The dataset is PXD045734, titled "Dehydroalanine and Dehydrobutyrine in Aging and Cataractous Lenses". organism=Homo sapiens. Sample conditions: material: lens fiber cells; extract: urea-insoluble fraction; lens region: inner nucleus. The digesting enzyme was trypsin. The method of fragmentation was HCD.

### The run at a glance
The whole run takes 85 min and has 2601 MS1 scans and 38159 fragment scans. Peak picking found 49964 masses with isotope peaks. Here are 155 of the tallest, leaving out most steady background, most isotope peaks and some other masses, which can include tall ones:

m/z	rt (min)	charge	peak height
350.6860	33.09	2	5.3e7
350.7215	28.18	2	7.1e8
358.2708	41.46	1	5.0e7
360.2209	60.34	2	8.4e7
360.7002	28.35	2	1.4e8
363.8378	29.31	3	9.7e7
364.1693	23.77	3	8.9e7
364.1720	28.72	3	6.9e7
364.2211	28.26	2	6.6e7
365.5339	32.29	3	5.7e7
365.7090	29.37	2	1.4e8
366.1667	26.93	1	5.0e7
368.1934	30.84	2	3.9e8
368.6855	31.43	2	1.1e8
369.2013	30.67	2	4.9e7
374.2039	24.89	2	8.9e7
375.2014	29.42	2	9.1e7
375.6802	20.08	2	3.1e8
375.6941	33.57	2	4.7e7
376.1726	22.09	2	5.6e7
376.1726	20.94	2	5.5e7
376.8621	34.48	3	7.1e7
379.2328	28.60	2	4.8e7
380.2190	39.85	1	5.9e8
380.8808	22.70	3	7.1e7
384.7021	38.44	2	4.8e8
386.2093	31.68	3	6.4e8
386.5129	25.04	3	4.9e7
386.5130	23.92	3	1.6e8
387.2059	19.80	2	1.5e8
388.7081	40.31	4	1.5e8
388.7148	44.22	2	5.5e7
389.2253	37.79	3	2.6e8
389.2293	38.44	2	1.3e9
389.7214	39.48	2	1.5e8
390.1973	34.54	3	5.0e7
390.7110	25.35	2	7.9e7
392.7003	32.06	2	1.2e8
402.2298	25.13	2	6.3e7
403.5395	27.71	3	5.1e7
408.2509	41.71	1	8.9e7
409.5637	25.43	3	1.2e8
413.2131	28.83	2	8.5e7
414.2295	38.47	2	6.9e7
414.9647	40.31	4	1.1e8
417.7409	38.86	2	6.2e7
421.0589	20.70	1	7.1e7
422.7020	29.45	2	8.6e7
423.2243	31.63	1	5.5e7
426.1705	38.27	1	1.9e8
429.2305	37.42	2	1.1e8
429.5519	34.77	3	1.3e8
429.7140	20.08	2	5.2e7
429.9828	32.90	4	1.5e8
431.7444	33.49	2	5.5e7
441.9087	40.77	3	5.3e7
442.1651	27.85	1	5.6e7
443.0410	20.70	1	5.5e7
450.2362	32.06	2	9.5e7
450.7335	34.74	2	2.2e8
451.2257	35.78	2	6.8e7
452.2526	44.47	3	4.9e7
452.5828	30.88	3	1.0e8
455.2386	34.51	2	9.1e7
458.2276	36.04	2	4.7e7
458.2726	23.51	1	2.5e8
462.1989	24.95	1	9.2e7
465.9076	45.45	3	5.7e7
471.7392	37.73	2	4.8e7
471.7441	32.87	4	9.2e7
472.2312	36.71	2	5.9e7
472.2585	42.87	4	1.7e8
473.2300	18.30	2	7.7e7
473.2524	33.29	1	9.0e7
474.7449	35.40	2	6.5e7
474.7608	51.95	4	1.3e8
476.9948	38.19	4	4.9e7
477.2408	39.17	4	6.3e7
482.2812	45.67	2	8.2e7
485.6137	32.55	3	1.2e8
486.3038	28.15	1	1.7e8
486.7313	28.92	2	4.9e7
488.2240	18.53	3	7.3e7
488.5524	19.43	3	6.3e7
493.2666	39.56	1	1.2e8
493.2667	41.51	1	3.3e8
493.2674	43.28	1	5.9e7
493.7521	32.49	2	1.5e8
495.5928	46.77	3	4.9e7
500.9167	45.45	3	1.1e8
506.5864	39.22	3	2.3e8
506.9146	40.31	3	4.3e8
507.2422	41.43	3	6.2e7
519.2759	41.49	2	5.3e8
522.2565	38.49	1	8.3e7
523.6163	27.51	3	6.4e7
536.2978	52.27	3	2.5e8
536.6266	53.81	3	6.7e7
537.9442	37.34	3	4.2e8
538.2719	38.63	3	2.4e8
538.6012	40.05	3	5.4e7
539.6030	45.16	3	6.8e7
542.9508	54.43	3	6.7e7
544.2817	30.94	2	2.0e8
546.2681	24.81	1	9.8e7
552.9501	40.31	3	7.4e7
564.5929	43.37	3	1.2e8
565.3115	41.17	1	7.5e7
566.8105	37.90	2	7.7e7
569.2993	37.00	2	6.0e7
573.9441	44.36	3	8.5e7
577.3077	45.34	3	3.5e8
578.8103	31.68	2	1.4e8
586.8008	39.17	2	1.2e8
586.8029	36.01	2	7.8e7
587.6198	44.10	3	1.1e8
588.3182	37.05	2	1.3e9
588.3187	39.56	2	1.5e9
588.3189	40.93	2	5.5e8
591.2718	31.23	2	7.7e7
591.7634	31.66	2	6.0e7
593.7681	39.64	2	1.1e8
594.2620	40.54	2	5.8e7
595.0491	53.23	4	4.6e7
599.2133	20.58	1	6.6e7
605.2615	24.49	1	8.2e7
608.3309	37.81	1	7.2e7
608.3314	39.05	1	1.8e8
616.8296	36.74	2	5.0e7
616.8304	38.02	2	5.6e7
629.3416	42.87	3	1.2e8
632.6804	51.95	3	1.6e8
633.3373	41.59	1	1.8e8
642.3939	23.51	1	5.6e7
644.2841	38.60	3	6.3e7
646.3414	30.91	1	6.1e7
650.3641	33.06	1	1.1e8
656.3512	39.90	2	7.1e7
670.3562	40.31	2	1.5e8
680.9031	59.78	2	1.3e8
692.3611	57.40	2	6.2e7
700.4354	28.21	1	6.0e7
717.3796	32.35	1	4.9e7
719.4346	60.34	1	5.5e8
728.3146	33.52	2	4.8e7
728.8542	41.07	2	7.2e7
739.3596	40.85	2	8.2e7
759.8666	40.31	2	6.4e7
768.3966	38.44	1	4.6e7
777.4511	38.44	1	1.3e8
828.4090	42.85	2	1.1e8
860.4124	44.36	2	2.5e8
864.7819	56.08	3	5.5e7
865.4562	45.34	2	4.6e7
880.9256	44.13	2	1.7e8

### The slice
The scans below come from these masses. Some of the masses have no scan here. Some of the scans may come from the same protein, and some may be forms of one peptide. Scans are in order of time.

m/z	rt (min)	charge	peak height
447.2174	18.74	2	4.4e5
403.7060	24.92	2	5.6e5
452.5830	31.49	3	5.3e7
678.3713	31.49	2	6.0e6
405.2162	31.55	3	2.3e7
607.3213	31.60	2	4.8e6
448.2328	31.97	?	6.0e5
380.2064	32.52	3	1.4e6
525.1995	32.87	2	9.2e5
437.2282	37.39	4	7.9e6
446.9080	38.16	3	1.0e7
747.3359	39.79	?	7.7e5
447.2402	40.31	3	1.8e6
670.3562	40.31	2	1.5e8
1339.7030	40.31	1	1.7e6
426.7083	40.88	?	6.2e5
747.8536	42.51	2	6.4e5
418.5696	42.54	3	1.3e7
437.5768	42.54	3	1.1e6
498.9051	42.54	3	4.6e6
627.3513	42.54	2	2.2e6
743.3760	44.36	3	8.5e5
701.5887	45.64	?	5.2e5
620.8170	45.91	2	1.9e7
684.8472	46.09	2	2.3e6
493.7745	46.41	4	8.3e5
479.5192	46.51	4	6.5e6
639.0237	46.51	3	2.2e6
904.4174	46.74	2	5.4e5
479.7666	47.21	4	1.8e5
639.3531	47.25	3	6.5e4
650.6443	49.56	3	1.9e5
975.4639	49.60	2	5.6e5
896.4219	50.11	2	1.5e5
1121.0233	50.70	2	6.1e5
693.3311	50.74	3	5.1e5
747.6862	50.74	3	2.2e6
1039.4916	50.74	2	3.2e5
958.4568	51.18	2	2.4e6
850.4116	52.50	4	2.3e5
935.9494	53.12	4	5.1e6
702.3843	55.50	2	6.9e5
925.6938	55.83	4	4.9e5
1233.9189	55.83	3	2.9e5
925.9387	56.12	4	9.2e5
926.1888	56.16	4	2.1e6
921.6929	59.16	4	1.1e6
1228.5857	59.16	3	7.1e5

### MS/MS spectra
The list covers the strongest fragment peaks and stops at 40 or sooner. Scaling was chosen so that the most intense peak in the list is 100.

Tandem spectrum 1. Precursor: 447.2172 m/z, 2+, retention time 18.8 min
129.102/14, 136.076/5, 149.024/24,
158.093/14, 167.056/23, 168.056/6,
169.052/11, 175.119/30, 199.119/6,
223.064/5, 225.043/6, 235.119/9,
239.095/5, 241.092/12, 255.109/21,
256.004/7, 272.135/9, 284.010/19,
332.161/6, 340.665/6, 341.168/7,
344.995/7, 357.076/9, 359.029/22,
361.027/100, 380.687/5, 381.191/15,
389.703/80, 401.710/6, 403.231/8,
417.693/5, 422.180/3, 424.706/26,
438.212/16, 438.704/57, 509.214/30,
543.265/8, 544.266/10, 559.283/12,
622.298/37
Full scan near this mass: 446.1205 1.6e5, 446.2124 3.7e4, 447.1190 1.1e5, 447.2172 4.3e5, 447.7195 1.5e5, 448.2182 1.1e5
Assignments: 158.093 = y1-17; 175.119 = y1; 255.109 = y4(2+); 272.135 = b2; 381.191 = y6-17(2+); 389.703 = y6(2+); 422.180 = y3; 438.212 = precursor-18(2+); 438.704 = precursor-17(2+); 509.214 = y4; 559.283 = b5; 622.298 = y5
Ranked matches: {"DRLSSC[+57.0215]R": "99%"}
From: Gamma-crystallin S (CRYGS, P22914)

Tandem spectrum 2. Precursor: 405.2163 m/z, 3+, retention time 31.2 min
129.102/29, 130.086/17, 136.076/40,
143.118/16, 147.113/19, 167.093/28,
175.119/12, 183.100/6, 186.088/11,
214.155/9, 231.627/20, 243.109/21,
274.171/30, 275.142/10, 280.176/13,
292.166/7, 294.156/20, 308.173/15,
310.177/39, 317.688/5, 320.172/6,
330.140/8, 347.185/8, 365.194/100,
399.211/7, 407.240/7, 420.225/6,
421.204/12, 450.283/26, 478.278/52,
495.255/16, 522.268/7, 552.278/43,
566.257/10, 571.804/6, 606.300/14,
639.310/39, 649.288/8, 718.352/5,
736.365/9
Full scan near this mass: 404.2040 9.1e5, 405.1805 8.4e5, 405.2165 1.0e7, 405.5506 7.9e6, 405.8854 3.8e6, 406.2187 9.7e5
Assignments: 129.102 = y1-18; 130.086 = y1-17; 136.076 = immonium Y; 143.118 = a2; 147.113 = y1; 183.100 = b3(2+); 186.088 = int(GQ); 243.109 = int(GGQ); 280.176 = int(H[+57.0215]L-28); 292.166 = y2-18; 294.156 = int(VH[+57.0215]); 308.173 = int(H[+57.0215]L); 310.177 = y2; 330.140 = int(SGGQ); 347.185 = b3-18; 365.194 = b3; 399.211 = precursor-18(3+); 407.240 = int(VH[+57.0215]L); 420.225 = y3-18; 421.204 = y3-17; 450.283 = a4; 478.278 = b4; 495.255 = y4; 522.268 = y9(2+); 552.278 = y5; 571.804 = y10(2+); 639.310 = y6; 718.352 = y7-18; 736.365 = y7
Ranked matches: {"AVH[+57.0215]LPSGGQYK": "80%", "[+57.0215]-AVHLPSGGQYK": "10%"}
From: Gamma-crystallin S (CRYGS, P22914)

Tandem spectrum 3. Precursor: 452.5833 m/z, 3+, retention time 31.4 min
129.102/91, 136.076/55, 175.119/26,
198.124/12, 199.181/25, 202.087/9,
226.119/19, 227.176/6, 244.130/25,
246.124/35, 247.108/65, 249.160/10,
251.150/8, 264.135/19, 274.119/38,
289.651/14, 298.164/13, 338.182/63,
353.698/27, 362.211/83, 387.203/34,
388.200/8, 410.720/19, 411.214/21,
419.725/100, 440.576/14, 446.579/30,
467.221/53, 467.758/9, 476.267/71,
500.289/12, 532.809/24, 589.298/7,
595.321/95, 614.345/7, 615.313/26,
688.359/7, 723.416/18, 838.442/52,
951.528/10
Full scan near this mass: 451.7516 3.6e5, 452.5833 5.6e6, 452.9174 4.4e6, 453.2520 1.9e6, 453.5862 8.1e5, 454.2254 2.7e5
Assignments: 136.076 = immonium Y; 175.119 = y1; 199.181 = int(LL-28); 227.176 = int(LL); 244.130 = int(DK); 264.135 = a2; 274.119 = b2-18; 289.651 = y4-17(2+); 298.164 = y4(2+); 338.182 = y2; 353.698 = y5-17(2+); 362.211 = y5(2+); 387.203 = b3-18; 410.720 = y6-18(2+); 411.214 = y6-17(2+); 419.725 = y6(2+); 446.579 = precursor-18(3+); 467.221 = y3; 467.758 = y7-17(2+); 476.267 = y7(2+); 500.289 = b4-18; 532.809 = y8(2+); 595.321 = y4; 614.345 = y9(2+); 615.313 = b5-18; 723.416 = y5; 838.442 = y6; 951.528 = y7
Ranked matches: {"QYLLDKKEYR": "99%"}
From: Gamma-crystallin S (CRYGS, P22914)

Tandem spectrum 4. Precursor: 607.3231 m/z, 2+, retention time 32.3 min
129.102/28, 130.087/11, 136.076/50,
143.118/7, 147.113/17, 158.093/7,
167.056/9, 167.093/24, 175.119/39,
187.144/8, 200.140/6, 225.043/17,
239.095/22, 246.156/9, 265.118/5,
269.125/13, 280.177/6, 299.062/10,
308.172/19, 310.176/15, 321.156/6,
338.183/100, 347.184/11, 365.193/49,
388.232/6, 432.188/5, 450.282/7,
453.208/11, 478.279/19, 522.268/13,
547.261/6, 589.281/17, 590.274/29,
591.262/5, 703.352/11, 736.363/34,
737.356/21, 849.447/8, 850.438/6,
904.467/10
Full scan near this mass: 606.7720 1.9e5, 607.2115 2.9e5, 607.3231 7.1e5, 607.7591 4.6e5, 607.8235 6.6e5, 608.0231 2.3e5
Assignments: 129.102 = y1-18; 130.087 = y1-17; 136.076 = immonium Y; 143.118 = a2; 147.113 = y1; 310.176 = y2; 347.184 = b3-18; 365.193 = b3; 450.282 = a4; 478.279 = b4; 522.268 = y9(2+); 736.363 = y7; 849.447 = y8; 904.467 = b9
Ranked matches: {"AVH[+57.0215]LPSGGQYK": "90%"}
From: Gamma-crystallin S (CRYGS, P22914)

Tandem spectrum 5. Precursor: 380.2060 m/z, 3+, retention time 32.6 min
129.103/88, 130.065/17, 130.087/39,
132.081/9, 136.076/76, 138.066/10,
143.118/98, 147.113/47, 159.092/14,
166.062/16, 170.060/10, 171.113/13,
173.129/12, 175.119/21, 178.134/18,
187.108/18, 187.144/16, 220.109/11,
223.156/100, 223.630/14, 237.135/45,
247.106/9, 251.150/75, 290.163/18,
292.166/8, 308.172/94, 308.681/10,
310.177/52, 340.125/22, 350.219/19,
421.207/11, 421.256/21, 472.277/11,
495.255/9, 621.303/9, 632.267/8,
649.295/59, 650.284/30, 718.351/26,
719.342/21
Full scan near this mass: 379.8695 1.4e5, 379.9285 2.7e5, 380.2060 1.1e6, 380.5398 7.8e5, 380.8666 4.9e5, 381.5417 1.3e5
Assignments: 129.103 = y1-18; 130.087 = y1-17; 136.076 = immonium Y; 143.118 = a2; 147.113 = y1; 171.113 = b2; 223.156 = int(HL-28); 237.135 = int(VH); 251.150 = int(HL); 290.163 = b3-18; 292.166 = y2-18; 308.172 = b3; 310.177 = y2; 350.219 = int(VHL); 421.207 = y3-17; 421.256 = b4; 495.255 = y4; 621.303 = y6; 718.351 = y7
Ranked matches: {"AVHLPS[-18.0106]GGQYK": "85%"}
From: Gamma-crystallin S (CRYGS, P22914)

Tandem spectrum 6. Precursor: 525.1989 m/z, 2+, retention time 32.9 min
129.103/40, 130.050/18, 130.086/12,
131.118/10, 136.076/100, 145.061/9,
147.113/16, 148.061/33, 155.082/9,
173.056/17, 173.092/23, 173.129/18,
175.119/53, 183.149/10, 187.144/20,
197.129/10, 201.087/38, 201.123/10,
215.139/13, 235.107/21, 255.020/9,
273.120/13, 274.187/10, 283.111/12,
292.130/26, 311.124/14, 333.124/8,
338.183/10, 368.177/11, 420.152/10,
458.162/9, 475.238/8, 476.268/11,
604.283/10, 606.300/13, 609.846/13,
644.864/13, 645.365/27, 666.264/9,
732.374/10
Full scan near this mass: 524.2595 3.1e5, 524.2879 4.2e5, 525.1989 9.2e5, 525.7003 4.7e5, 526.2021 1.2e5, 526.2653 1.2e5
Assignments: 130.050 = y1-18; 136.076 = immonium Y; 145.061 = a2; 148.061 = y1; 173.056 = b2; 273.120 = int(SGQ); 292.130 = a3; 311.124 = y2; 333.124 = int(GQM[+15.9949]); 420.152 = int(SGQM[+15.9949]); 458.162 = y3
Ranked matches: {"GDFSGQM[+15.9949]YE": "99%"}
From: Gamma-crystallin S (CRYGS, P22914)

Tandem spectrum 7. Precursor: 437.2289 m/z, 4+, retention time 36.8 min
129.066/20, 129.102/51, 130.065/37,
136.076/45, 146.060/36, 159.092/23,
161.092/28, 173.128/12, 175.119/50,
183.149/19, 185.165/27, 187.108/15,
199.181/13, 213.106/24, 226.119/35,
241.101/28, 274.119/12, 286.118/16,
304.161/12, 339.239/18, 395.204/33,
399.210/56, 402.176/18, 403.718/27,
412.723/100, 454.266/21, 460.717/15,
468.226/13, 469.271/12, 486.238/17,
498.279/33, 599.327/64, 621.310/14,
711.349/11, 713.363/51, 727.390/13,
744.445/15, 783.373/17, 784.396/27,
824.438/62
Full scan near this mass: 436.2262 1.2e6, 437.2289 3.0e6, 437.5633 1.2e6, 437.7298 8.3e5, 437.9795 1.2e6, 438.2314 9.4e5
Assignments: 159.092 = immonium W; 175.119 = y1; 339.239 = b3; 454.266 = b4; 713.363 = b6; 784.396 = b7
Ranked matches: {"KPIDW[+15.9949]GAASPAVQSFR": "30%"}
From: Gamma-crystallin S (CRYGS, P22914), if the peptide is right

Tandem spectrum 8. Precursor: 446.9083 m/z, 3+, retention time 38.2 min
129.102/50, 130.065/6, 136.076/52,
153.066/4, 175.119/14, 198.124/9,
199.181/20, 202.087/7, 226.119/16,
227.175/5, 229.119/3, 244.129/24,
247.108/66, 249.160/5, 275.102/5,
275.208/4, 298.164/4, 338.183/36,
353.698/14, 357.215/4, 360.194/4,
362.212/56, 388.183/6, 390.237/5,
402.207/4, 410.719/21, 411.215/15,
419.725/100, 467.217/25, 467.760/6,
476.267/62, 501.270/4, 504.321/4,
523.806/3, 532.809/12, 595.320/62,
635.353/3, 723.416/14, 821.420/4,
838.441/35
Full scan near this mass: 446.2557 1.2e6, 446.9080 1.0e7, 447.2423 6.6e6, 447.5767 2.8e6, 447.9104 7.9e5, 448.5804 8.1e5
Against scan 3, this peptide measures about 17.03 Da lighter. Recurring here: that scan's y4, y4(2+), y5, y5(2+), y6, y6(2+), y7(2+) and y8(2+).
Assignments: 136.076 = immonium Y; 175.119 = y1; 199.181 = int(LL-28); 227.175 = int(LL); 229.119 = int(LD); 244.129 = int(DK); 247.108 = a2; 275.102 = b2; 298.164 = y4(2+); 338.183 = y2; 353.698 = y5-17(2+); 357.215 = int(LDK); 360.194 = a3; 362.212 = y5(2+); 388.183 = b3; 390.237 = int(YLL); 410.719 = y6-18(2+); 411.215 = y6-17(2+); 419.725 = y6(2+); 476.267 = y7(2+); 501.270 = b4; 523.806 = y8-18(2+); 532.809 = y8(2+); 595.320 = y4; 723.416 = y5; 821.420 = y6-17; 838.441 = y6
Ranked matches: {"[-17.0265]-QYLLDKKEYR": "99%"}
From: Gamma-crystallin S (CRYGS, P22914)

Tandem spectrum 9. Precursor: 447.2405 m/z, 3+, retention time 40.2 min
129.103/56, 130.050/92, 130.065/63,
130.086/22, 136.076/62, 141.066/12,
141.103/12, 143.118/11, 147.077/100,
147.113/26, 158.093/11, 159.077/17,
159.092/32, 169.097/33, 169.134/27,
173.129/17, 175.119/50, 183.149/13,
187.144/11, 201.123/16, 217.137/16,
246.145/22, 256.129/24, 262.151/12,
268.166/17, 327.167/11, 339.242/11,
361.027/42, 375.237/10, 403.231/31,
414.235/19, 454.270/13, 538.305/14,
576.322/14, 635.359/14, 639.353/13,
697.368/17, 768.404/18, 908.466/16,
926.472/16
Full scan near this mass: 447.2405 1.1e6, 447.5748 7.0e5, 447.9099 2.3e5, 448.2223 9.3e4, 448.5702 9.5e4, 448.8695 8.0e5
Assignments: 130.050 = y1-17; 147.077 = y1; 159.092 = immonium W; 246.145 = y2; 256.129 = int(ASP); 268.166 = int(PAV); 327.167 = int(AASP); 339.242 = b3; 414.235 = y4; 454.270 = b4; 697.368 = b6; 768.404 = b7; 908.466 = b9-18; 926.472 = b9
Ranked matches: {"KPIDWGAASPAVQ": "99%"}
From: Gamma-crystallin S (CRYGS, P22914)

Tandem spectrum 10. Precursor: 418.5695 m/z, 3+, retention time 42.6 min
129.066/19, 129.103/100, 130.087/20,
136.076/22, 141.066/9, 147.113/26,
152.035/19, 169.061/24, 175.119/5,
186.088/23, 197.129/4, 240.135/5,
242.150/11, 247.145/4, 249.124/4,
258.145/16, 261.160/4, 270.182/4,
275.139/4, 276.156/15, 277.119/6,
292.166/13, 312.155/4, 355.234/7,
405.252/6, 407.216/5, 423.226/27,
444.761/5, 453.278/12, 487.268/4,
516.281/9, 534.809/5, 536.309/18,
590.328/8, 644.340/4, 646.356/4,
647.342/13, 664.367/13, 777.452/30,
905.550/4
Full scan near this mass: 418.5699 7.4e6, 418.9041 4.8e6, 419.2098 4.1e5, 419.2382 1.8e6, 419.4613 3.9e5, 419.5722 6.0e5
Assignments: 129.103 = y1-18; 130.087 = y1-17; 136.076 = immonium Y; 147.113 = y1; 169.061 = b2-17; 186.088 = b2; 242.150 = int(IQ); 249.124 = int(FE-28); 258.145 = y2-18; 261.160 = int(IF); 276.156 = y2; 277.119 = int(FE); 292.166 = int(YK); 355.234 = int(IQI); 405.252 = int(YKI); 423.226 = y3; 444.761 = y7-17(2+); 453.278 = y7(2+); 534.809 = y8(2+); 536.309 = y4; 590.328 = b5; 646.356 = y5-18; 647.342 = y5-17; 664.367 = y5; 777.452 = y6; 905.550 = y7
Ranked matches: {"GQYKIQIFEK": "99%"}
From: Gamma-crystallin S (CRYGS, P22914)

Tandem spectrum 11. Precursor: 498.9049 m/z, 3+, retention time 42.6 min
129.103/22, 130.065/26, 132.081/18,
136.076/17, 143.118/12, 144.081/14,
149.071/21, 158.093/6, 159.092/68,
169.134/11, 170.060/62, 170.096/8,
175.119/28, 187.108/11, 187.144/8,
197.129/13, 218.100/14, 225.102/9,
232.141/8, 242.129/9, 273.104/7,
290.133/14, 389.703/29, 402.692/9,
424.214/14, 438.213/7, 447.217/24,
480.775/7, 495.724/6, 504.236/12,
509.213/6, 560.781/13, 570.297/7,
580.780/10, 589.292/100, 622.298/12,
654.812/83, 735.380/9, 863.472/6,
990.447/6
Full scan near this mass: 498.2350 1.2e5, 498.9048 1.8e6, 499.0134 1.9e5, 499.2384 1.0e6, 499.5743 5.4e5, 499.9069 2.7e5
Against scan 1, this peptide measures about 601.27 Da heavier. Shared peaks include scan 1's y1, y4, y5 and y6(2+).
Assignments: 158.093 = y1-17; 159.092 = immonium W; 175.119 = y1; 290.133 = a2; 389.703 = y6(2+); 438.213 = y7-18(2+); 447.217 = y7(2+); 495.724 = y8-17(2+); 504.236 = y8(2+); 509.213 = y4; 560.781 = y9(2+); 580.780 = b10(2+); 589.292 = y10(2+); 622.298 = y5; 654.812 = y11(2+); 990.447 = y8-17
Ranked matches: {"WMGLNDRLSSC[+57.0215]R": "99%"}
From: Gamma-crystallin S (CRYGS, P22914)

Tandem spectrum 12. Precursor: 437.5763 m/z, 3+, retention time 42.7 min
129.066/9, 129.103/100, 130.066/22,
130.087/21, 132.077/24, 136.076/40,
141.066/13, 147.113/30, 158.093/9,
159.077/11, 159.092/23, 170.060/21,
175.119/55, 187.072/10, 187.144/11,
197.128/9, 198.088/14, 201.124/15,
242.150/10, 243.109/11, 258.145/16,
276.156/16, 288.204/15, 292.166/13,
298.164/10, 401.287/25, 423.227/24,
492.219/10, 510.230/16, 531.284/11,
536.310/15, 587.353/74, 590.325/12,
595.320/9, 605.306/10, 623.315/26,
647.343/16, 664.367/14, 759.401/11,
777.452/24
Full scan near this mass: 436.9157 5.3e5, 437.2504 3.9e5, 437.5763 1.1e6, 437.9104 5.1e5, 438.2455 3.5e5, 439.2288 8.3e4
Against scan 10, the neutral mass is about 57.02 Da heavier. The two peak together, so the shorter may have broken off the longer in the ion source. Shared peaks include scan 10's y1, y2, y3, y4, y5 and y6. Shifted by that mass: scan 10's b2 to 243.109 (b3 here).
Assignments: 129.103 = y1-18; 130.087 = y1-17; 136.076 = immonium Y; 147.113 = y1; 243.109 = b3; 258.145 = y2-18; 276.156 = y2; 423.227 = y3; 536.310 = y4; 590.325 = y9-17(2+); 664.367 = y5; 777.452 = y6
Ranked matches: {"GGQYKIQIFEK": "99%"}
From: Gamma-crystallin S (CRYGS, P22914)

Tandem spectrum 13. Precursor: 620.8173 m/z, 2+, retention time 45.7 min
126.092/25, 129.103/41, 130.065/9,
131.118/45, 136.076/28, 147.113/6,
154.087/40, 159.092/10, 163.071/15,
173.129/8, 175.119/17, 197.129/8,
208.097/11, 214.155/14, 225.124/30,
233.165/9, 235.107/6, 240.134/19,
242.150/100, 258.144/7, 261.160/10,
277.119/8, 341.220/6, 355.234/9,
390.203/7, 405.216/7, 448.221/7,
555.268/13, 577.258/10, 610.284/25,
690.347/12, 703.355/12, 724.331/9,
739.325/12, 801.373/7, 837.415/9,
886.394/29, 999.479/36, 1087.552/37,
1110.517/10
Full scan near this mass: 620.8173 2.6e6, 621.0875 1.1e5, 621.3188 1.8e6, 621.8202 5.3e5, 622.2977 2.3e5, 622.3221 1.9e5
Assignments: 163.071 = y2; 214.155 = a2; 225.124 = b2-17; 233.165 = int(IF-28); 235.107 = int(FS); 240.134 = int(EK-18); 242.150 = b2; 258.144 = int(EK); 261.160 = int(IF); 277.119 = int(FE); 355.234 = b3; 390.203 = int(IFE); 405.216 = int(FEK); 448.221 = int(KGDF); 555.268 = y10-18(2+); 610.284 = y6; 739.325 = y7; 886.394 = y8; 999.479 = y9; 1110.517 = y10-17
Ranked matches: {"IQIFEKGDFSG": "99%"}
From: Gamma-crystallin S (CRYGS, P22914)

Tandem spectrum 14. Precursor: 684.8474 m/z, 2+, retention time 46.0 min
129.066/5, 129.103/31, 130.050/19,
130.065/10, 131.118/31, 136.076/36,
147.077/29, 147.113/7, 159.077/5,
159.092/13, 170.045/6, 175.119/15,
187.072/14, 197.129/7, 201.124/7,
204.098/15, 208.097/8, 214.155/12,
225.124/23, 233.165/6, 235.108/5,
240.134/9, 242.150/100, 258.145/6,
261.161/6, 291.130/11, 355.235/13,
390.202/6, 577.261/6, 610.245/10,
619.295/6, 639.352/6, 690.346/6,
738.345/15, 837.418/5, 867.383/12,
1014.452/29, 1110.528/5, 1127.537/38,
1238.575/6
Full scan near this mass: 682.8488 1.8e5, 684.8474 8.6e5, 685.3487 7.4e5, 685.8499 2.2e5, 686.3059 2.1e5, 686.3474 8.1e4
Relative to scan 13, this peptide measures about 128.06 Da heavier. The peaks in common include that scan's b2 and b3. Shifted by that mass: that scan's y2 to 291.130 (y3 here), y6 to 738.345 (y7 here), y7 to 867.383 (y8 here), y8 to 1014.452 (y9 here), y9 to 1127.537 (y10 here).
Assignments: 129.066 = y1-18; 130.050 = y1-17; 147.077 = y1; 187.072 = y2-17; 204.098 = y2; 214.155 = a2; 225.124 = b2-17; 233.165 = int(IF-28); 235.108 = int(FS); 240.134 = int(EK-18); 242.150 = b2; 258.145 = int(EK); 261.161 = int(IF); 291.130 = y3; 355.235 = b3; 390.202 = int(IFE); 610.245 = y6; 619.295 = y11-18(2+); 738.345 = y7; 867.383 = y8; 1014.452 = y9; 1127.537 = y10; 1238.575 = y11-17
Ranked matches: {"IQIFEKGDFSGQ": "99%"}
From: Gamma-crystallin S (CRYGS, P22914)

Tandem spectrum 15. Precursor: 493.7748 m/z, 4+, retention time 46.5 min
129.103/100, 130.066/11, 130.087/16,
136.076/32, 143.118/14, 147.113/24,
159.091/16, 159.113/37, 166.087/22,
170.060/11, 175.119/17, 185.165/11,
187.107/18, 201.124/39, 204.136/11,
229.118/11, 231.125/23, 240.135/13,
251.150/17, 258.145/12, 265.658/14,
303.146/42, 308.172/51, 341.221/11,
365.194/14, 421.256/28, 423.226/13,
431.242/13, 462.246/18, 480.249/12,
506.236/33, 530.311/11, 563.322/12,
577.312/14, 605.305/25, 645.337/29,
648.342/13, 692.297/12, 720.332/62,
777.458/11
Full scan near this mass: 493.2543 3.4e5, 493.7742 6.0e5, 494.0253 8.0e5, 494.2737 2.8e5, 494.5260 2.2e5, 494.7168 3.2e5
Assignments: 129.103 = y1-18; 130.066 = y2-17(2+); 130.087 = y1-17; 136.076 = immonium Y; 143.118 = a2; 147.113 = y1; 258.145 = y2-18; 308.172 = b3; 421.256 = b4; 423.226 = y3; 563.322 = y8(2+); 777.458 = y6
Ranked matches: {"AVHLPSGGQYK[+57.0215]IQIFEK": "35%"}
From: Gamma-crystallin S (CRYGS, P22914), if the peptide is right

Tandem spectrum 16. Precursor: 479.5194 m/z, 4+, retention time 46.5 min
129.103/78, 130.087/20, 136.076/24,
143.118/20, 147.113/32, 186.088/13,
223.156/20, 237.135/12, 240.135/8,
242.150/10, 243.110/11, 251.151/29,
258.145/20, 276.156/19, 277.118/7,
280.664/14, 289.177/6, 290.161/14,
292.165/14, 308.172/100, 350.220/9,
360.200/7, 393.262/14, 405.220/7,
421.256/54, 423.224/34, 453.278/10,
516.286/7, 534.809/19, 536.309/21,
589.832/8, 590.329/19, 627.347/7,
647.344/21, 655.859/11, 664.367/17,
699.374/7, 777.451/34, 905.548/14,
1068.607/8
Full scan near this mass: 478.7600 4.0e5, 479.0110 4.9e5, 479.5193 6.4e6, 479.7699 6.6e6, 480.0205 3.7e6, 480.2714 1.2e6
Against scan 12, this peptide measures about 604.34 Da heavier. Recurring here: that scan's y1, y2, y3, y4, y5 and y6.
Assignments: 129.103 = y1-18; 130.087 = y1-17; 136.076 = immonium Y; 143.118 = a2; 147.113 = y1; 186.088 = int(GQ); 223.156 = int(HL-28); 237.135 = int(VH); 242.150 = int(IQ); 243.110 = int(GGQ); 251.151 = int(HL); 258.145 = y2-18; 276.156 = y2; 277.118 = int(FE); 290.161 = b3-18; 292.165 = int(YK); 308.172 = b3; 350.220 = int(VHL); 360.200 = b8(2+); 393.262 = a4; 421.256 = b4; 423.224 = y3; 453.278 = y7(2+); 534.809 = y8(2+); 536.309 = y4; 589.832 = y9-18(2+); 627.347 = y10(2+); 647.344 = y5-17; 655.859 = y11(2+); 664.367 = y5; 699.374 = y12(2+); 777.451 = y6; 905.548 = y7; 1068.607 = y8
Ranked matches: {"AVHLPSGGQYKIQIFEK": "99%"}
From: Gamma-crystallin S (CRYGS, P22914)

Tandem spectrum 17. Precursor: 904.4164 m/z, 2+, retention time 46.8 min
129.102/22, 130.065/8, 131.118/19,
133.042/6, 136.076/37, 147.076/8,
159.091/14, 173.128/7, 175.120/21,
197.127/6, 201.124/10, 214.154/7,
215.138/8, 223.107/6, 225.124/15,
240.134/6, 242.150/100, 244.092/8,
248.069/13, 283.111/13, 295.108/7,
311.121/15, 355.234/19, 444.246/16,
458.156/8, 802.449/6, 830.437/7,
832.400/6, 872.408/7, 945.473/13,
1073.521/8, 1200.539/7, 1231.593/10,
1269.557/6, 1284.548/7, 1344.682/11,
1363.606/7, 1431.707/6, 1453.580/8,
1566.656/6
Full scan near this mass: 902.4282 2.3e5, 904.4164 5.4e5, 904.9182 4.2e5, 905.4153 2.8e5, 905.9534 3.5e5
Compared with scan 14, this peptide measures about 439.14 Da heavier. The peaks in common include that scan's b2 and b3. Shifted by that mass: that scan's y9 to 1453.580 (y12 here), y10 to 1566.656 (y13 here).
Assignments: 136.076 = immonium Y; 214.154 = a2; 225.124 = b2-17; 242.150 = b2; 311.121 = y2; 355.234 = b3; 458.156 = y3; 872.408 = precursor-64(2+); 1453.580 = y12; 1566.656 = y13
Ranked matches: {"IQIFEKGDFSGQM[+15.9949]YE": "65%"}
From: Gamma-crystallin S (CRYGS, P22914), if the peptide is right

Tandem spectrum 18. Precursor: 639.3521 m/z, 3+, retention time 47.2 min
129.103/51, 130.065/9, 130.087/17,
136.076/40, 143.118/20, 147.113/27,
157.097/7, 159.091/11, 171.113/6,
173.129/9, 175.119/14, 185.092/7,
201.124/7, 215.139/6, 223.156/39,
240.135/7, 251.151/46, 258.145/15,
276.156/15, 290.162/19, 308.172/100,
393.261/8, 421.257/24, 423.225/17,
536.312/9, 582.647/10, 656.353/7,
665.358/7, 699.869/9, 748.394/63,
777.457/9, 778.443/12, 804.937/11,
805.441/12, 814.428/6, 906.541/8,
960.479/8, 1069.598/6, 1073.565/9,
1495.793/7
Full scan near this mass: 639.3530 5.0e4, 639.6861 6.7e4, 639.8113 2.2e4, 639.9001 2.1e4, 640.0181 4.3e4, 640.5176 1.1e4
Compared with scan 16, the neutral mass is about 0.99 Da heavier. Shared peaks include that scan's b3, b4, y1, y2, y3 and y4. Moved by the same mass, divided by the ion's charge: that scan's y5 to 665.358, y6 to 778.443, y8 to 1069.598, y11(2+) to 656.353, y12(2+) to 699.869.
Assignments: 129.103 = y1-18; 130.087 = y1-17; 136.076 = immonium Y; 143.118 = a2; 147.113 = y1; 157.097 = int(PS-28); 171.113 = b2; 185.092 = int(PS); 223.156 = int(HL-28); 251.151 = int(HL); 258.145 = y2-18; 276.156 = y2; 290.162 = b3-18; 308.172 = b3; 393.261 = a4; 421.257 = b4; 423.225 = y3; 536.312 = y4; 582.647 = y15(3+); 656.353 = y11(2+); 665.358 = y5; 699.869 = y12(2+); 748.394 = y13(2+); 778.443 = y6; 804.937 = y14(2+); 805.441 = y14(2+) M+1; 1069.598 = y8; 1495.793 = y13
Ranked matches: {"AVHLPSGGQYKIQ[+0.9840]IFEK": "99%"}
From: Gamma-crystallin S (CRYGS, P22914)

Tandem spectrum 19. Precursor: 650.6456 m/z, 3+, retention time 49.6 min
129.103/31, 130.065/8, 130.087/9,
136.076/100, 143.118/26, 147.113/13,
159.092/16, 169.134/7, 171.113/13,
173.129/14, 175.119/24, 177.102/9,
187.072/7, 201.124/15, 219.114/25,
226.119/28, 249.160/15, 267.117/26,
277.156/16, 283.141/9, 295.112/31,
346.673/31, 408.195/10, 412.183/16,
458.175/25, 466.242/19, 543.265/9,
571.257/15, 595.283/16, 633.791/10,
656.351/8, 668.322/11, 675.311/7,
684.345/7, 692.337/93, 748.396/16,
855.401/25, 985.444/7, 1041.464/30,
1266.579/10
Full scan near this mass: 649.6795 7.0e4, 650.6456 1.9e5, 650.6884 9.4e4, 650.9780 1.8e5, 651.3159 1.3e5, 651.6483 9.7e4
Assignments: 136.076 = immonium Y; 175.119 = y1; 187.072 = int(GE); 226.119 = int(PQ); 249.160 = int(YI-28); 267.117 = a2; 277.156 = int(YI); 283.141 = int(PQG); 295.112 = b2; 346.673 = y5(2+); 408.195 = int(MYI); 412.183 = int(PQGE); 458.175 = b3; 466.242 = y3; 543.265 = a4; 571.257 = b4; 595.283 = y4; 633.791 = y10(2+); 656.351 = a5; 675.311 = y5-17; 684.345 = b5; 692.337 = y5; 855.401 = y6; 1041.464 = y8; 1266.579 = y10
Ranked matches: {"YMYILPQGEYPEYQR": "99%"}
From: Gamma-crystallin S (CRYGS, P22914)

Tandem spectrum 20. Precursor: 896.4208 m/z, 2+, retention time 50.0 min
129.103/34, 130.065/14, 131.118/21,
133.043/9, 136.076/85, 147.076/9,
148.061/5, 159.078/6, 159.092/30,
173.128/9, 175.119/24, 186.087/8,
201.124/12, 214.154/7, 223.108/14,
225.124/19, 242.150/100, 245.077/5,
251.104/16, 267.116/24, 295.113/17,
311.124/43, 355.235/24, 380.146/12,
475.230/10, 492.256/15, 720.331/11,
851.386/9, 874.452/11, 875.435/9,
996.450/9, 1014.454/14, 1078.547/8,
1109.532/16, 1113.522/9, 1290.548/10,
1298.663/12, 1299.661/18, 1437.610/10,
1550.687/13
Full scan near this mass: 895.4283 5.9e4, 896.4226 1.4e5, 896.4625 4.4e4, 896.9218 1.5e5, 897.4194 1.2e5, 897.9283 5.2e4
Against scan 14, this peptide measures about 423.15 Da heavier. Shared peaks include scan 14's b2 and b3. Moved by the same mass: that scan's y8 to 1290.548 (y11 here), y9 to 1437.610 (y12 here), y10 to 1550.687 (y13 here).
Assignments: 136.076 = immonium Y; 148.061 = y1; 186.087 = int(GQ); 214.154 = a2; 225.124 = b2-17; 242.150 = b2; 267.116 = int(MY-28); 295.113 = int(MY); 311.124 = y2; 355.235 = b3; 1078.547 = b9; 1290.548 = y11; 1437.610 = y12; 1550.687 = y13
Ranked matches: {"IQIFEKGDFSGQMYE": "90%"}
From: Gamma-crystallin S (CRYGS, P22914)

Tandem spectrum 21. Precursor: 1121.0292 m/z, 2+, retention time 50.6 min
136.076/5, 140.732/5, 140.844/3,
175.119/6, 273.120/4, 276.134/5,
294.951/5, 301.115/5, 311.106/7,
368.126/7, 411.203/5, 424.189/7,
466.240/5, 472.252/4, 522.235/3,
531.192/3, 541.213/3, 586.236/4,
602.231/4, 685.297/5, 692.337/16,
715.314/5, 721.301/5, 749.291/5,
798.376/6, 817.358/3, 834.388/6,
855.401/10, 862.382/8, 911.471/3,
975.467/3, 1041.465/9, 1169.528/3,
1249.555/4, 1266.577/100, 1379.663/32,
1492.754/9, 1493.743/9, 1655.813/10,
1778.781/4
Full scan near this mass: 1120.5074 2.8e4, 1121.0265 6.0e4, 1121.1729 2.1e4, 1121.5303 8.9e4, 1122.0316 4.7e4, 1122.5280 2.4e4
Compared with scan 19, this peptide measures about 291.13 Da heavier. Recurring here: scan 19's y1, y3, y5, y6, y8 and y10. Shifted by that mass: scan 19's b2 to 586.236 (b5 here), b3 to 749.291 (b6 here), b4 to 862.382 (b7 here), b5 to 975.467 (b8 here).
Assignments: 136.076 = immonium Y; 175.119 = y1; 276.134 = b3; 311.106 = int(YM[+15.9949]); 368.126 = int(GYM[+15.9949]); 424.189 = int(M[+15.9949]YI); 466.240 = y3; 522.235 = b5-64; 531.192 = int(GYM[+15.9949]Y); 586.236 = b5; 685.297 = b6-64; 692.337 = y5; 721.301 = a6; 749.291 = b6; 834.388 = a7; 855.401 = y6; 862.382 = b7; 911.471 = b8-64; 975.467 = b8; 1041.465 = y8; 1169.528 = y9; 1249.555 = y10-17; 1266.577 = y10; 1379.663 = y11; 1492.754 = y12; 1655.813 = y13
Ranked matches: {"FAGYM[+15.9949]YILPQGEYPEYQR": "99%"}
From: Gamma-crystallin S (CRYGS, P22914)

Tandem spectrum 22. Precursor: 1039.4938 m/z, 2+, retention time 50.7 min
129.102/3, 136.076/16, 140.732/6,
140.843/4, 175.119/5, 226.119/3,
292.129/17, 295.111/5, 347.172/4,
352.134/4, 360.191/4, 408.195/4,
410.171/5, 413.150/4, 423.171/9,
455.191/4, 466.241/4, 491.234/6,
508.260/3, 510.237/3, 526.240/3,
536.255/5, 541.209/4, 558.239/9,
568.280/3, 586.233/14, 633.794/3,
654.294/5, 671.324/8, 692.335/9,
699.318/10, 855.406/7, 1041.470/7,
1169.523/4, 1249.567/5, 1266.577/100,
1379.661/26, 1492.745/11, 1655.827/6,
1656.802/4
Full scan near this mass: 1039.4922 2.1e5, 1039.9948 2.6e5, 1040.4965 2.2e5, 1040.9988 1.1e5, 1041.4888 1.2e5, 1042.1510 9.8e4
Against scan 19, this peptide measures about 128.06 Da heavier. Shared peaks include scan 19's y1, y3, y5, y6, y8, y10 and y10(2+). Shifted by that mass: scan 19's b2 to 423.171 (b4 here), b3 to 586.233 (b5 here), b4 to 699.318 (b6 here).
Assignments: 136.076 = immonium Y; 175.119 = y1; 226.119 = int(PQ); 292.129 = b3; 295.111 = int(YM); 352.134 = int(GYM); 408.195 = int(MYI); 423.171 = b4; 466.241 = y3; 558.239 = a5; 586.233 = b5; 633.794 = y10(2+); 671.324 = a6; 692.335 = y5; 699.318 = b6; 855.406 = y6; 1041.470 = y8; 1169.523 = y9; 1266.577 = y10; 1379.661 = y11; 1492.745 = y12
Ranked matches: {"AGYMYILPQGEYPEYQR": "99%"}
From: Gamma-crystallin S (CRYGS, P22914)

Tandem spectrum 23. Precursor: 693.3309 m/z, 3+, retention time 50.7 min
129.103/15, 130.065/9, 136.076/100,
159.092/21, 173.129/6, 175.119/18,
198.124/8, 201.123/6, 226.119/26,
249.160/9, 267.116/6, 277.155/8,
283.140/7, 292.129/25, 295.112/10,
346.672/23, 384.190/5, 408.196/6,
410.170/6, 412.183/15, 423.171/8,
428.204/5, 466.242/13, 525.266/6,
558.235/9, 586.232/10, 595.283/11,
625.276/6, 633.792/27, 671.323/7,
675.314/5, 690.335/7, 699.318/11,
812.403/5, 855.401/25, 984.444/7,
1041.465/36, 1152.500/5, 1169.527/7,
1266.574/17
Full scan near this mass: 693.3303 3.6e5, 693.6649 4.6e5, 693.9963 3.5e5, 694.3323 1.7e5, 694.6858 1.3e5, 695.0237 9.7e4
The same neutral mass as scan 22, at another charge and at about the same time. The peaks in common include that scan's b6, y1, y3, y6, y8, y9, y10 and y10(2+).
Assignments: 136.076 = immonium Y; 175.119 = y1; 198.124 = int(PQ-28); 226.119 = int(PQ); 249.160 = int(YI-28); 267.116 = int(YM-28); 277.155 = int(YI); 283.140 = int(PQG); 292.129 = b3; 295.112 = int(YM); 346.672 = y5(2+); 408.196 = int(MYI); 412.183 = int(PQGE); 423.171 = b4; 428.204 = y6(2+); 466.242 = y3; 558.235 = a5; 586.232 = b5; 595.283 = y4; 625.276 = y10-17(2+); 633.792 = y10(2+); 671.323 = a6; 675.314 = y5-17; 690.335 = y11(2+); 699.318 = b6; 812.403 = b7; 855.401 = y6; 984.444 = y7; 1041.465 = y8; 1152.500 = y9-17; 1169.527 = y9; 1266.574 = y10
Ranked matches: {"AGYMYILPQGEYPEYQR": "99%"}
From: Gamma-crystallin S (CRYGS, P22914)

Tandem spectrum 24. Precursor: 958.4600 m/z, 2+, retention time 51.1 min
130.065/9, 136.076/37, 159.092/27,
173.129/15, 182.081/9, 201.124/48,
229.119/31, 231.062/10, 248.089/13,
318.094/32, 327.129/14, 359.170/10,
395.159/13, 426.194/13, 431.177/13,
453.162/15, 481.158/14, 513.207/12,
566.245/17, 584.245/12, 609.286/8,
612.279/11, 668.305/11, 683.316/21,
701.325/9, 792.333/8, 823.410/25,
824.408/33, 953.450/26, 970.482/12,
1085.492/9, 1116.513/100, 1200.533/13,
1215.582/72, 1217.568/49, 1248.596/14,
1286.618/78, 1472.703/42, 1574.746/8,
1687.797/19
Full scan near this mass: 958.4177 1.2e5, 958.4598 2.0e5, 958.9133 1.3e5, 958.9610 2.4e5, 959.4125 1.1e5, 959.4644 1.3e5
Assignments: 136.076 = immonium Y; 159.092 = immonium W; 182.081 = y1; 201.124 = a2; 229.119 = b2; 359.170 = int(TWA); 426.194 = b5-18; 612.279 = b6-18; 668.305 = y6; 683.316 = b7-18; 701.325 = b7; 824.408 = y7; 953.450 = y8; 1116.513 = y9; 1215.582 = y10; 1248.596 = b11; 1286.618 = y11; 1472.703 = y12; 1687.797 = y15
Ranked matches: {"VEGGTWAVYERPNFAGY": "99%"}
From: Gamma-crystallin S (CRYGS, P22914)

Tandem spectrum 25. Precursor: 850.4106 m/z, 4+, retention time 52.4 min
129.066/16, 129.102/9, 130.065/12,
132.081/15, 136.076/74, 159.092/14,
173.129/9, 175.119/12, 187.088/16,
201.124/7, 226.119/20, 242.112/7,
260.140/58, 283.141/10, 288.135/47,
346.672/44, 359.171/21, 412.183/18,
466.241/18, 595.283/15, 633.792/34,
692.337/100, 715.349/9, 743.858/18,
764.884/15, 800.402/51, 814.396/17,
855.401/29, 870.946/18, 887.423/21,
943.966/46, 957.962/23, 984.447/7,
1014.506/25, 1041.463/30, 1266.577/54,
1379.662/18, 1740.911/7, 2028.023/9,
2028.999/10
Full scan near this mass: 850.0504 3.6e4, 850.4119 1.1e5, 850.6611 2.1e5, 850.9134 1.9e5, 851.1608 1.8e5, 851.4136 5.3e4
Relative to scan 22, this peptide measures about 1320.64 Da heavier. Recurring here: that scan's y1, y3, y5, y6, y8, y10, y10(2+) and y11.
Assignments: 129.066 = int(AG); 136.076 = immonium Y; 159.092 = immonium W; 175.119 = y1; 226.119 = int(PQ); 260.140 = int(TW-28); 283.141 = int(PQG); 288.135 = int(TW); 346.672 = y5(2+); 359.171 = int(TWA); 412.183 = int(PQGE); 466.241 = y3; 595.283 = y4; 633.792 = y10(2+); 692.337 = y5; 855.401 = y6; 984.447 = y7; 1041.463 = y8; 1266.577 = y10; 1379.662 = y11
Ranked matches: {"GTWAVYERPNFAGYMYILPQGEYPEYQR": "90%"}
From: Gamma-crystallin S (CRYGS, P22914)

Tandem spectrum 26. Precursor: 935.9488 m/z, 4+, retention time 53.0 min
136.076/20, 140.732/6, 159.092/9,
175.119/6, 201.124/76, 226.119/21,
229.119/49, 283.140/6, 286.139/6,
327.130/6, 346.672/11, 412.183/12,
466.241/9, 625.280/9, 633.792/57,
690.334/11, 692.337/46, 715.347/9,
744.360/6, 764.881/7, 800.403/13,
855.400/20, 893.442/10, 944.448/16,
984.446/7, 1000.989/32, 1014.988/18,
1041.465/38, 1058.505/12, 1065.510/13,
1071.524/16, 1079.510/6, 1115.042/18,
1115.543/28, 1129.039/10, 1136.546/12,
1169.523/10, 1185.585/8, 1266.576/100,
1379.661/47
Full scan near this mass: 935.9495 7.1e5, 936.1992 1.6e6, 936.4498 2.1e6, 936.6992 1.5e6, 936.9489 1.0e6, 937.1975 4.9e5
Assignments: -
Ranked matches: no confident match

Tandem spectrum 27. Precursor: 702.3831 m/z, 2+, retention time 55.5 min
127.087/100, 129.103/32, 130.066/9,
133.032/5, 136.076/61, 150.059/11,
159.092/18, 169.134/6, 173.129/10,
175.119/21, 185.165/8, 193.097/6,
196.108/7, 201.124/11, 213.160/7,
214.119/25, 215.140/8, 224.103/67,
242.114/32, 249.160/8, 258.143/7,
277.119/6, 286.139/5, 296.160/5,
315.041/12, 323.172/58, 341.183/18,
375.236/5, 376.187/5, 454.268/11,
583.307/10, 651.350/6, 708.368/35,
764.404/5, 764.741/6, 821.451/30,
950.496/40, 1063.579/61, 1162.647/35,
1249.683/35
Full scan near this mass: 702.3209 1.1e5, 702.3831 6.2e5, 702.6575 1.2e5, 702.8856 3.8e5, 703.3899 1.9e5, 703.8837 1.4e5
Assignments: 129.103 = y1-18; 185.165 = int(VL-28); 213.160 = int(VL); 214.119 = a2; 224.103 = b2-18; 242.114 = b2; 258.143 = int(EK); 323.172 = b3-18; 341.183 = b3; 454.268 = b4; 583.307 = b5; 821.451 = y7; 950.496 = y8; 1063.579 = y9; 1162.647 = y10
Ranked matches: {"[+57.0215]-SPVLEKSSM[+15.9949]PKK": "30%"}
From: Ladinin-1 (LAD1, O00515), if the peptide is right

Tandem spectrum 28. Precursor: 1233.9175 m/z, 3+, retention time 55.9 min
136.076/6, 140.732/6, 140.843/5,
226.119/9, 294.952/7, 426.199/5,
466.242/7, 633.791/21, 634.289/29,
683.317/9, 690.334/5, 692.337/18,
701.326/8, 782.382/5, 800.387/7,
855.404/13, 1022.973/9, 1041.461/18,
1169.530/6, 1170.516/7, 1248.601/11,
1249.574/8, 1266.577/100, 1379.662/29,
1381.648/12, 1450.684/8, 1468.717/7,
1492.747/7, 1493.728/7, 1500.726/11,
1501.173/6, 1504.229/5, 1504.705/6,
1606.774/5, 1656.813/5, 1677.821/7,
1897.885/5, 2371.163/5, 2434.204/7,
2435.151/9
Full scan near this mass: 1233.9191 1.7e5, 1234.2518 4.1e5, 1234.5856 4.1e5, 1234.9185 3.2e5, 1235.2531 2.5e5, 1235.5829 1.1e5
Compared with scan 21, this peptide measures about 1458.69 Da heavier. Recurring here: that scan's y3, y5, y6, y8, y9, y10, y11 and y12.
Assignments: 136.076 = immonium Y; 226.119 = int(PQ); 426.199 = b5-18; 466.242 = y3; 633.791 = y10(2+); 634.289 = y10(2+) M+1; 683.317 = b7-18; 690.334 = y11(2+); 692.337 = y5; 701.326 = b7; 782.382 = b8-18; 800.387 = b8; 855.404 = y6; 1022.973 = b18(2+); 1041.461 = y8; 1169.530 = y9; 1248.601 = b11; 1266.577 = y10; 1379.662 = y11; 1450.684 = y23(2+); 1492.747 = y12; 1504.705 = b26(2+); 1606.774 = b14; 1677.821 = b15; 1897.885 = b17
Ranked matches: {"VEGGTWAVYERPNFAGYM[+15.9949]YILPQGEYPEYQR": "99%"}
From: Gamma-crystallin S (CRYGS, P22914)

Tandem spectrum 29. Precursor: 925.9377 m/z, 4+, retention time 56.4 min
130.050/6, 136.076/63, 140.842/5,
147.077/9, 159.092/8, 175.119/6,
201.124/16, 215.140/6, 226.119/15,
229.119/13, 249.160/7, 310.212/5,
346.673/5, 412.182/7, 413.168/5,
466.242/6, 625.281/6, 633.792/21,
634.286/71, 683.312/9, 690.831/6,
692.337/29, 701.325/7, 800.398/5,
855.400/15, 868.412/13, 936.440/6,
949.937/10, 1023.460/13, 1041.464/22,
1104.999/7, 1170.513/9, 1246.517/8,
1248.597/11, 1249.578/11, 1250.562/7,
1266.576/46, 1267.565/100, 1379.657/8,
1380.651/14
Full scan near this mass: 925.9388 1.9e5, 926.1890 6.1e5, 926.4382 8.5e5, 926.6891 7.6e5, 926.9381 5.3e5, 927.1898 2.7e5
Compared with scan 28, the neutral mass is about 0.99 Da heavier. Shared peaks include scan 28's b11, y3, y5, y6, y8, y10, y10(2+) and y11. Moved by the same mass, divided by the ion's charge: scan 28's b18(2+) to 1023.460.
Assignments: 136.076 = immonium Y; 159.092 = immonium W; 175.119 = y1; 201.124 = a2; 226.119 = int(PQ); 229.119 = b2; 346.673 = y5(2+); 412.182 = int(PQGE); 466.242 = y3; 625.281 = y10-17(2+); 633.792 = y10(2+); 683.312 = b7-18; 692.337 = y5; 701.325 = b7; 800.398 = b8; 855.400 = y6; 868.412 = b16(2+); 949.937 = b17(2+); 1023.460 = b18(2+); 1041.464 = y8; 1104.999 = b19(2+); 1248.597 = b11; 1266.576 = y10; 1379.657 = y11
Ranked matches: {"VEGGTWAVYERPN[+0.9840]FAGYM[+15.9949]YILPQGEYPEYQR": "80%"}
From: Gamma-crystallin S (CRYGS, P22914), if the peptide is right

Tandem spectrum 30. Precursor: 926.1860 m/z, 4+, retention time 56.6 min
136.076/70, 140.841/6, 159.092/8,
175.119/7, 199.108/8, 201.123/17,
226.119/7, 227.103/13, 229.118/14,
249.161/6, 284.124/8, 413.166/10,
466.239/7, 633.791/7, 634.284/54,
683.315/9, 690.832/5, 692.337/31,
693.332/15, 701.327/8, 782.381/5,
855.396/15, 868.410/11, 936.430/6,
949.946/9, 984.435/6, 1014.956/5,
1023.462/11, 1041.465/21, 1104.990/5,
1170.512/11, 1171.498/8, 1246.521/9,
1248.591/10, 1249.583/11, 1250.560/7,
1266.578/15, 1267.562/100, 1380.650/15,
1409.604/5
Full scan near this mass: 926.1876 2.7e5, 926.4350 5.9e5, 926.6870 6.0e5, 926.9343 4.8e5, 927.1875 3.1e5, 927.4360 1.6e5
Relative to scan 28, this peptide measures about 1.98 Da heavier. Recurring here: scan 28's b7, b11, y3, y5, y6 and y8.
Assignments: 136.076 = immonium Y; 159.092 = immonium W; 175.119 = y1; 199.108 = int(PQ[+0.9840]-28); 201.123 = a2; 227.103 = int(PQ[+0.9840]); 229.118 = b2; 284.124 = int(PQ[+0.9840]G); 413.166 = int(PQ[+0.9840]GE); 466.239 = y3; 634.284 = y10(2+); 683.315 = b7-18; 690.832 = y11(2+); 692.337 = y5; 701.327 = b7; 782.381 = b8-18; 855.396 = y6; 868.410 = b16(2+); 949.946 = b17(2+); 984.435 = y7; 1014.956 = b18-17(2+); 1023.462 = b18(2+); 1041.465 = y8; 1104.990 = b19(2+); 1170.512 = y9; 1248.591 = b11; 1266.578 = b22(2+); 1267.562 = y10; 1380.650 = y11
Ranked matches: {"VEGGTWAVYERPN[+0.9840]FAGYM[+15.9949]YILPQ[+0.9840]GEYPEYQR": "75%", "VEGGTWAVYERPNFAGYM[+15.9949]YILPQ[+0.9840]GEYPEYQR as its M+1 isotope": "5%"}
From: Gamma-crystallin S (CRYGS, P22914), if the peptide is right

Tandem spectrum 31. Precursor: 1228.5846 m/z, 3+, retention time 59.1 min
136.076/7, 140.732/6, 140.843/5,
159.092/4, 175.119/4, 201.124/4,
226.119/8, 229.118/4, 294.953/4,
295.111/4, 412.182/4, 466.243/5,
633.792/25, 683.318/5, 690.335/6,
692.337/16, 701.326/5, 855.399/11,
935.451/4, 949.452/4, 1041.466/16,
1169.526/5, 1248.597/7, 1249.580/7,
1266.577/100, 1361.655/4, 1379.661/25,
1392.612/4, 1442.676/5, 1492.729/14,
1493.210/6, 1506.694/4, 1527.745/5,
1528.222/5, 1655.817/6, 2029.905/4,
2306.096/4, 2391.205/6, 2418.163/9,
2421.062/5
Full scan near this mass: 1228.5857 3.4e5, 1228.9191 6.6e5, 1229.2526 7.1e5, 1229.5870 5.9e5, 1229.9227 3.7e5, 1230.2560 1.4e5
Against scan 28, the neutral mass is about 16.00 Da lighter. Shared peaks include scan 28's y5, y6, y8, y9, y10, y10(2+), y11 and y11(2+). Shifted by that mass, divided by the ion's charge: that scan's y23(2+) to 1442.676.
Assignments: 136.076 = immonium Y; 159.092 = immonium W; 175.119 = y1; 201.124 = a2; 226.119 = int(PQ); 229.118 = b2; 295.111 = int(YM); 412.182 = int(PQGE); 466.243 = y3; 633.792 = y10(2+); 683.318 = b7-18; 690.335 = y11(2+); 692.337 = y5; 701.326 = b7; 855.399 = y6; 949.452 = b17(2+); 1041.466 = y8; 1169.526 = y9; 1248.597 = b11; 1266.577 = y10; 1361.655 = y11-18; 1379.661 = y11; 1442.676 = y23(2+); 1655.817 = y13; 2418.163 = b21
Ranked matches: {"VEGGTWAVYERPNFAGYMYILPQGEYPEYQR": "99%"}
From: Gamma-crystallin S (CRYGS, P22914)

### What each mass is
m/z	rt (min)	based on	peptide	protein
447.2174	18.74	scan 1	DRLSSC[+57.0215]R	CRYGS
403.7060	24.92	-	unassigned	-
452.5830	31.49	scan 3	QYLLDKKEYR	CRYGS
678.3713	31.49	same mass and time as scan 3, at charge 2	QYLLDKKEYR	CRYGS
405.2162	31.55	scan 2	AVH[+57.0215]LPSGGQYK (site uncertain)	CRYGS
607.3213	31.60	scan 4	AVH[+57.0215]LPSGGQYK	CRYGS
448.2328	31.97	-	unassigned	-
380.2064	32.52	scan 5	AVHLPS[-18.0106]GGQYK	CRYGS
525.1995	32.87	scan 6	GDFSGQM[+15.9949]YE	CRYGS
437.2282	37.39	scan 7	KPIDW[+15.9949]GAASPAVQSFR (only a guess)	CRYGS, if the peptide is right
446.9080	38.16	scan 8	[-17.0265]-QYLLDKKEYR	CRYGS
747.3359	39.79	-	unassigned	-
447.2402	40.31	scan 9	KPIDWGAASPAVQ	CRYGS
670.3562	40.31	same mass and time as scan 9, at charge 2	KPIDWGAASPAVQ	CRYGS
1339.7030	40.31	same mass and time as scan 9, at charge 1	KPIDWGAASPAVQ	CRYGS
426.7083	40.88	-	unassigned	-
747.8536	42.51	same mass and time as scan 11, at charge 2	WMGLNDRLSSC[+57.0215]R	CRYGS
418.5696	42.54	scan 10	GQYKIQIFEK	CRYGS
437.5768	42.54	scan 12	GGQYKIQIFEK	CRYGS
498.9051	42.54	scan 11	WMGLNDRLSSC[+57.0215]R	CRYGS
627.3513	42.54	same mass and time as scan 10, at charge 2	GQYKIQIFEK	CRYGS
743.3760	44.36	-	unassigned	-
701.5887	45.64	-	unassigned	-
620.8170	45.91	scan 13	IQIFEKGDFSG	CRYGS
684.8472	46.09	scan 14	IQIFEKGDFSGQ	CRYGS
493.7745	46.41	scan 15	AVHLPSGGQYK[+57.0215]IQIFEK (only a guess)	CRYGS, if the peptide is right
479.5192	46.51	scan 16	AVHLPSGGQYKIQIFEK	CRYGS
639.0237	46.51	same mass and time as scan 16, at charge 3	AVHLPSGGQYKIQIFEK	CRYGS
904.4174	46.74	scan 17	IQIFEKGDFSGQM[+15.9949]YE (uncertain)	CRYGS, if the peptide is right
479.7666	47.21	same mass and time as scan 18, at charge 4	AVHLPSGGQYKIQ[+0.9840]IFEK	CRYGS
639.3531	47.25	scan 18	AVHLPSGGQYKIQ[+0.9840]IFEK	CRYGS
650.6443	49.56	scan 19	YMYILPQGEYPEYQR	CRYGS
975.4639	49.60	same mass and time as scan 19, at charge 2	YMYILPQGEYPEYQR	CRYGS
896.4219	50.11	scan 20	IQIFEKGDFSGQMYE	CRYGS
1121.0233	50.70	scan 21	FAGYM[+15.9949]YILPQGEYPEYQR	CRYGS
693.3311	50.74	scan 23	AGYMYILPQGEYPEYQR	CRYGS
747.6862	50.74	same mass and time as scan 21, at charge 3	FAGYM[+15.9949]YILPQGEYPEYQR	CRYGS
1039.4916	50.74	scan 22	AGYMYILPQGEYPEYQR	CRYGS
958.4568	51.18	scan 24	VEGGTWAVYERPNFAGY	CRYGS
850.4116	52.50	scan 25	GTWAVYERPNFAGYMYILPQGEYPEYQR	CRYGS
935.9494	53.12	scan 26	unassigned	-
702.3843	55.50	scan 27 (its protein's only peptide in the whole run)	[+57.0215]-SPVLEKSSM[+15.9949]PKK (only a guess)	LAD1, if the peptide is right (rests on one peptide)
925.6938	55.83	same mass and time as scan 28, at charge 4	VEGGTWAVYERPNFAGYM[+15.9949]YILPQGEYPEYQR	CRYGS
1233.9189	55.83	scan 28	VEGGTWAVYERPNFAGYM[+15.9949]YILPQGEYPEYQR	CRYGS
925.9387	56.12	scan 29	VEGGTWAVYERPN[+0.9840]FAGYM[+15.9949]YILPQGEYPEYQR (uncertain)	CRYGS, if the peptide is right
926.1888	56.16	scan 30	VEGGTWAVYERPN[+0.9840]FAGYM[+15.9949]YILPQ[+0.9840]GEYPEYQR (uncertain)	CRYGS, if the peptide is right
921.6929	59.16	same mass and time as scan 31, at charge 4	VEGGTWAVYERPNFAGYMYILPQGEYPEYQR	CRYGS
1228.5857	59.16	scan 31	VEGGTWAVYERPNFAGYMYILPQGEYPEYQR	CRYGS

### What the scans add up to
- Scans 1, 2, 3, 4, 5, 6, 8, 9, 10, 11, 12, 13, 14, 16, 18, 19, 20, 21, 22, 23, 24, 25, 28 and 31: 18 peptides of Gamma-crystallin S (CRYGS, P22914). These scans cover residues 42-110 and 149-171 of its 178 residues. Scans 7, 15, 17, 29 and 30 may belong here too.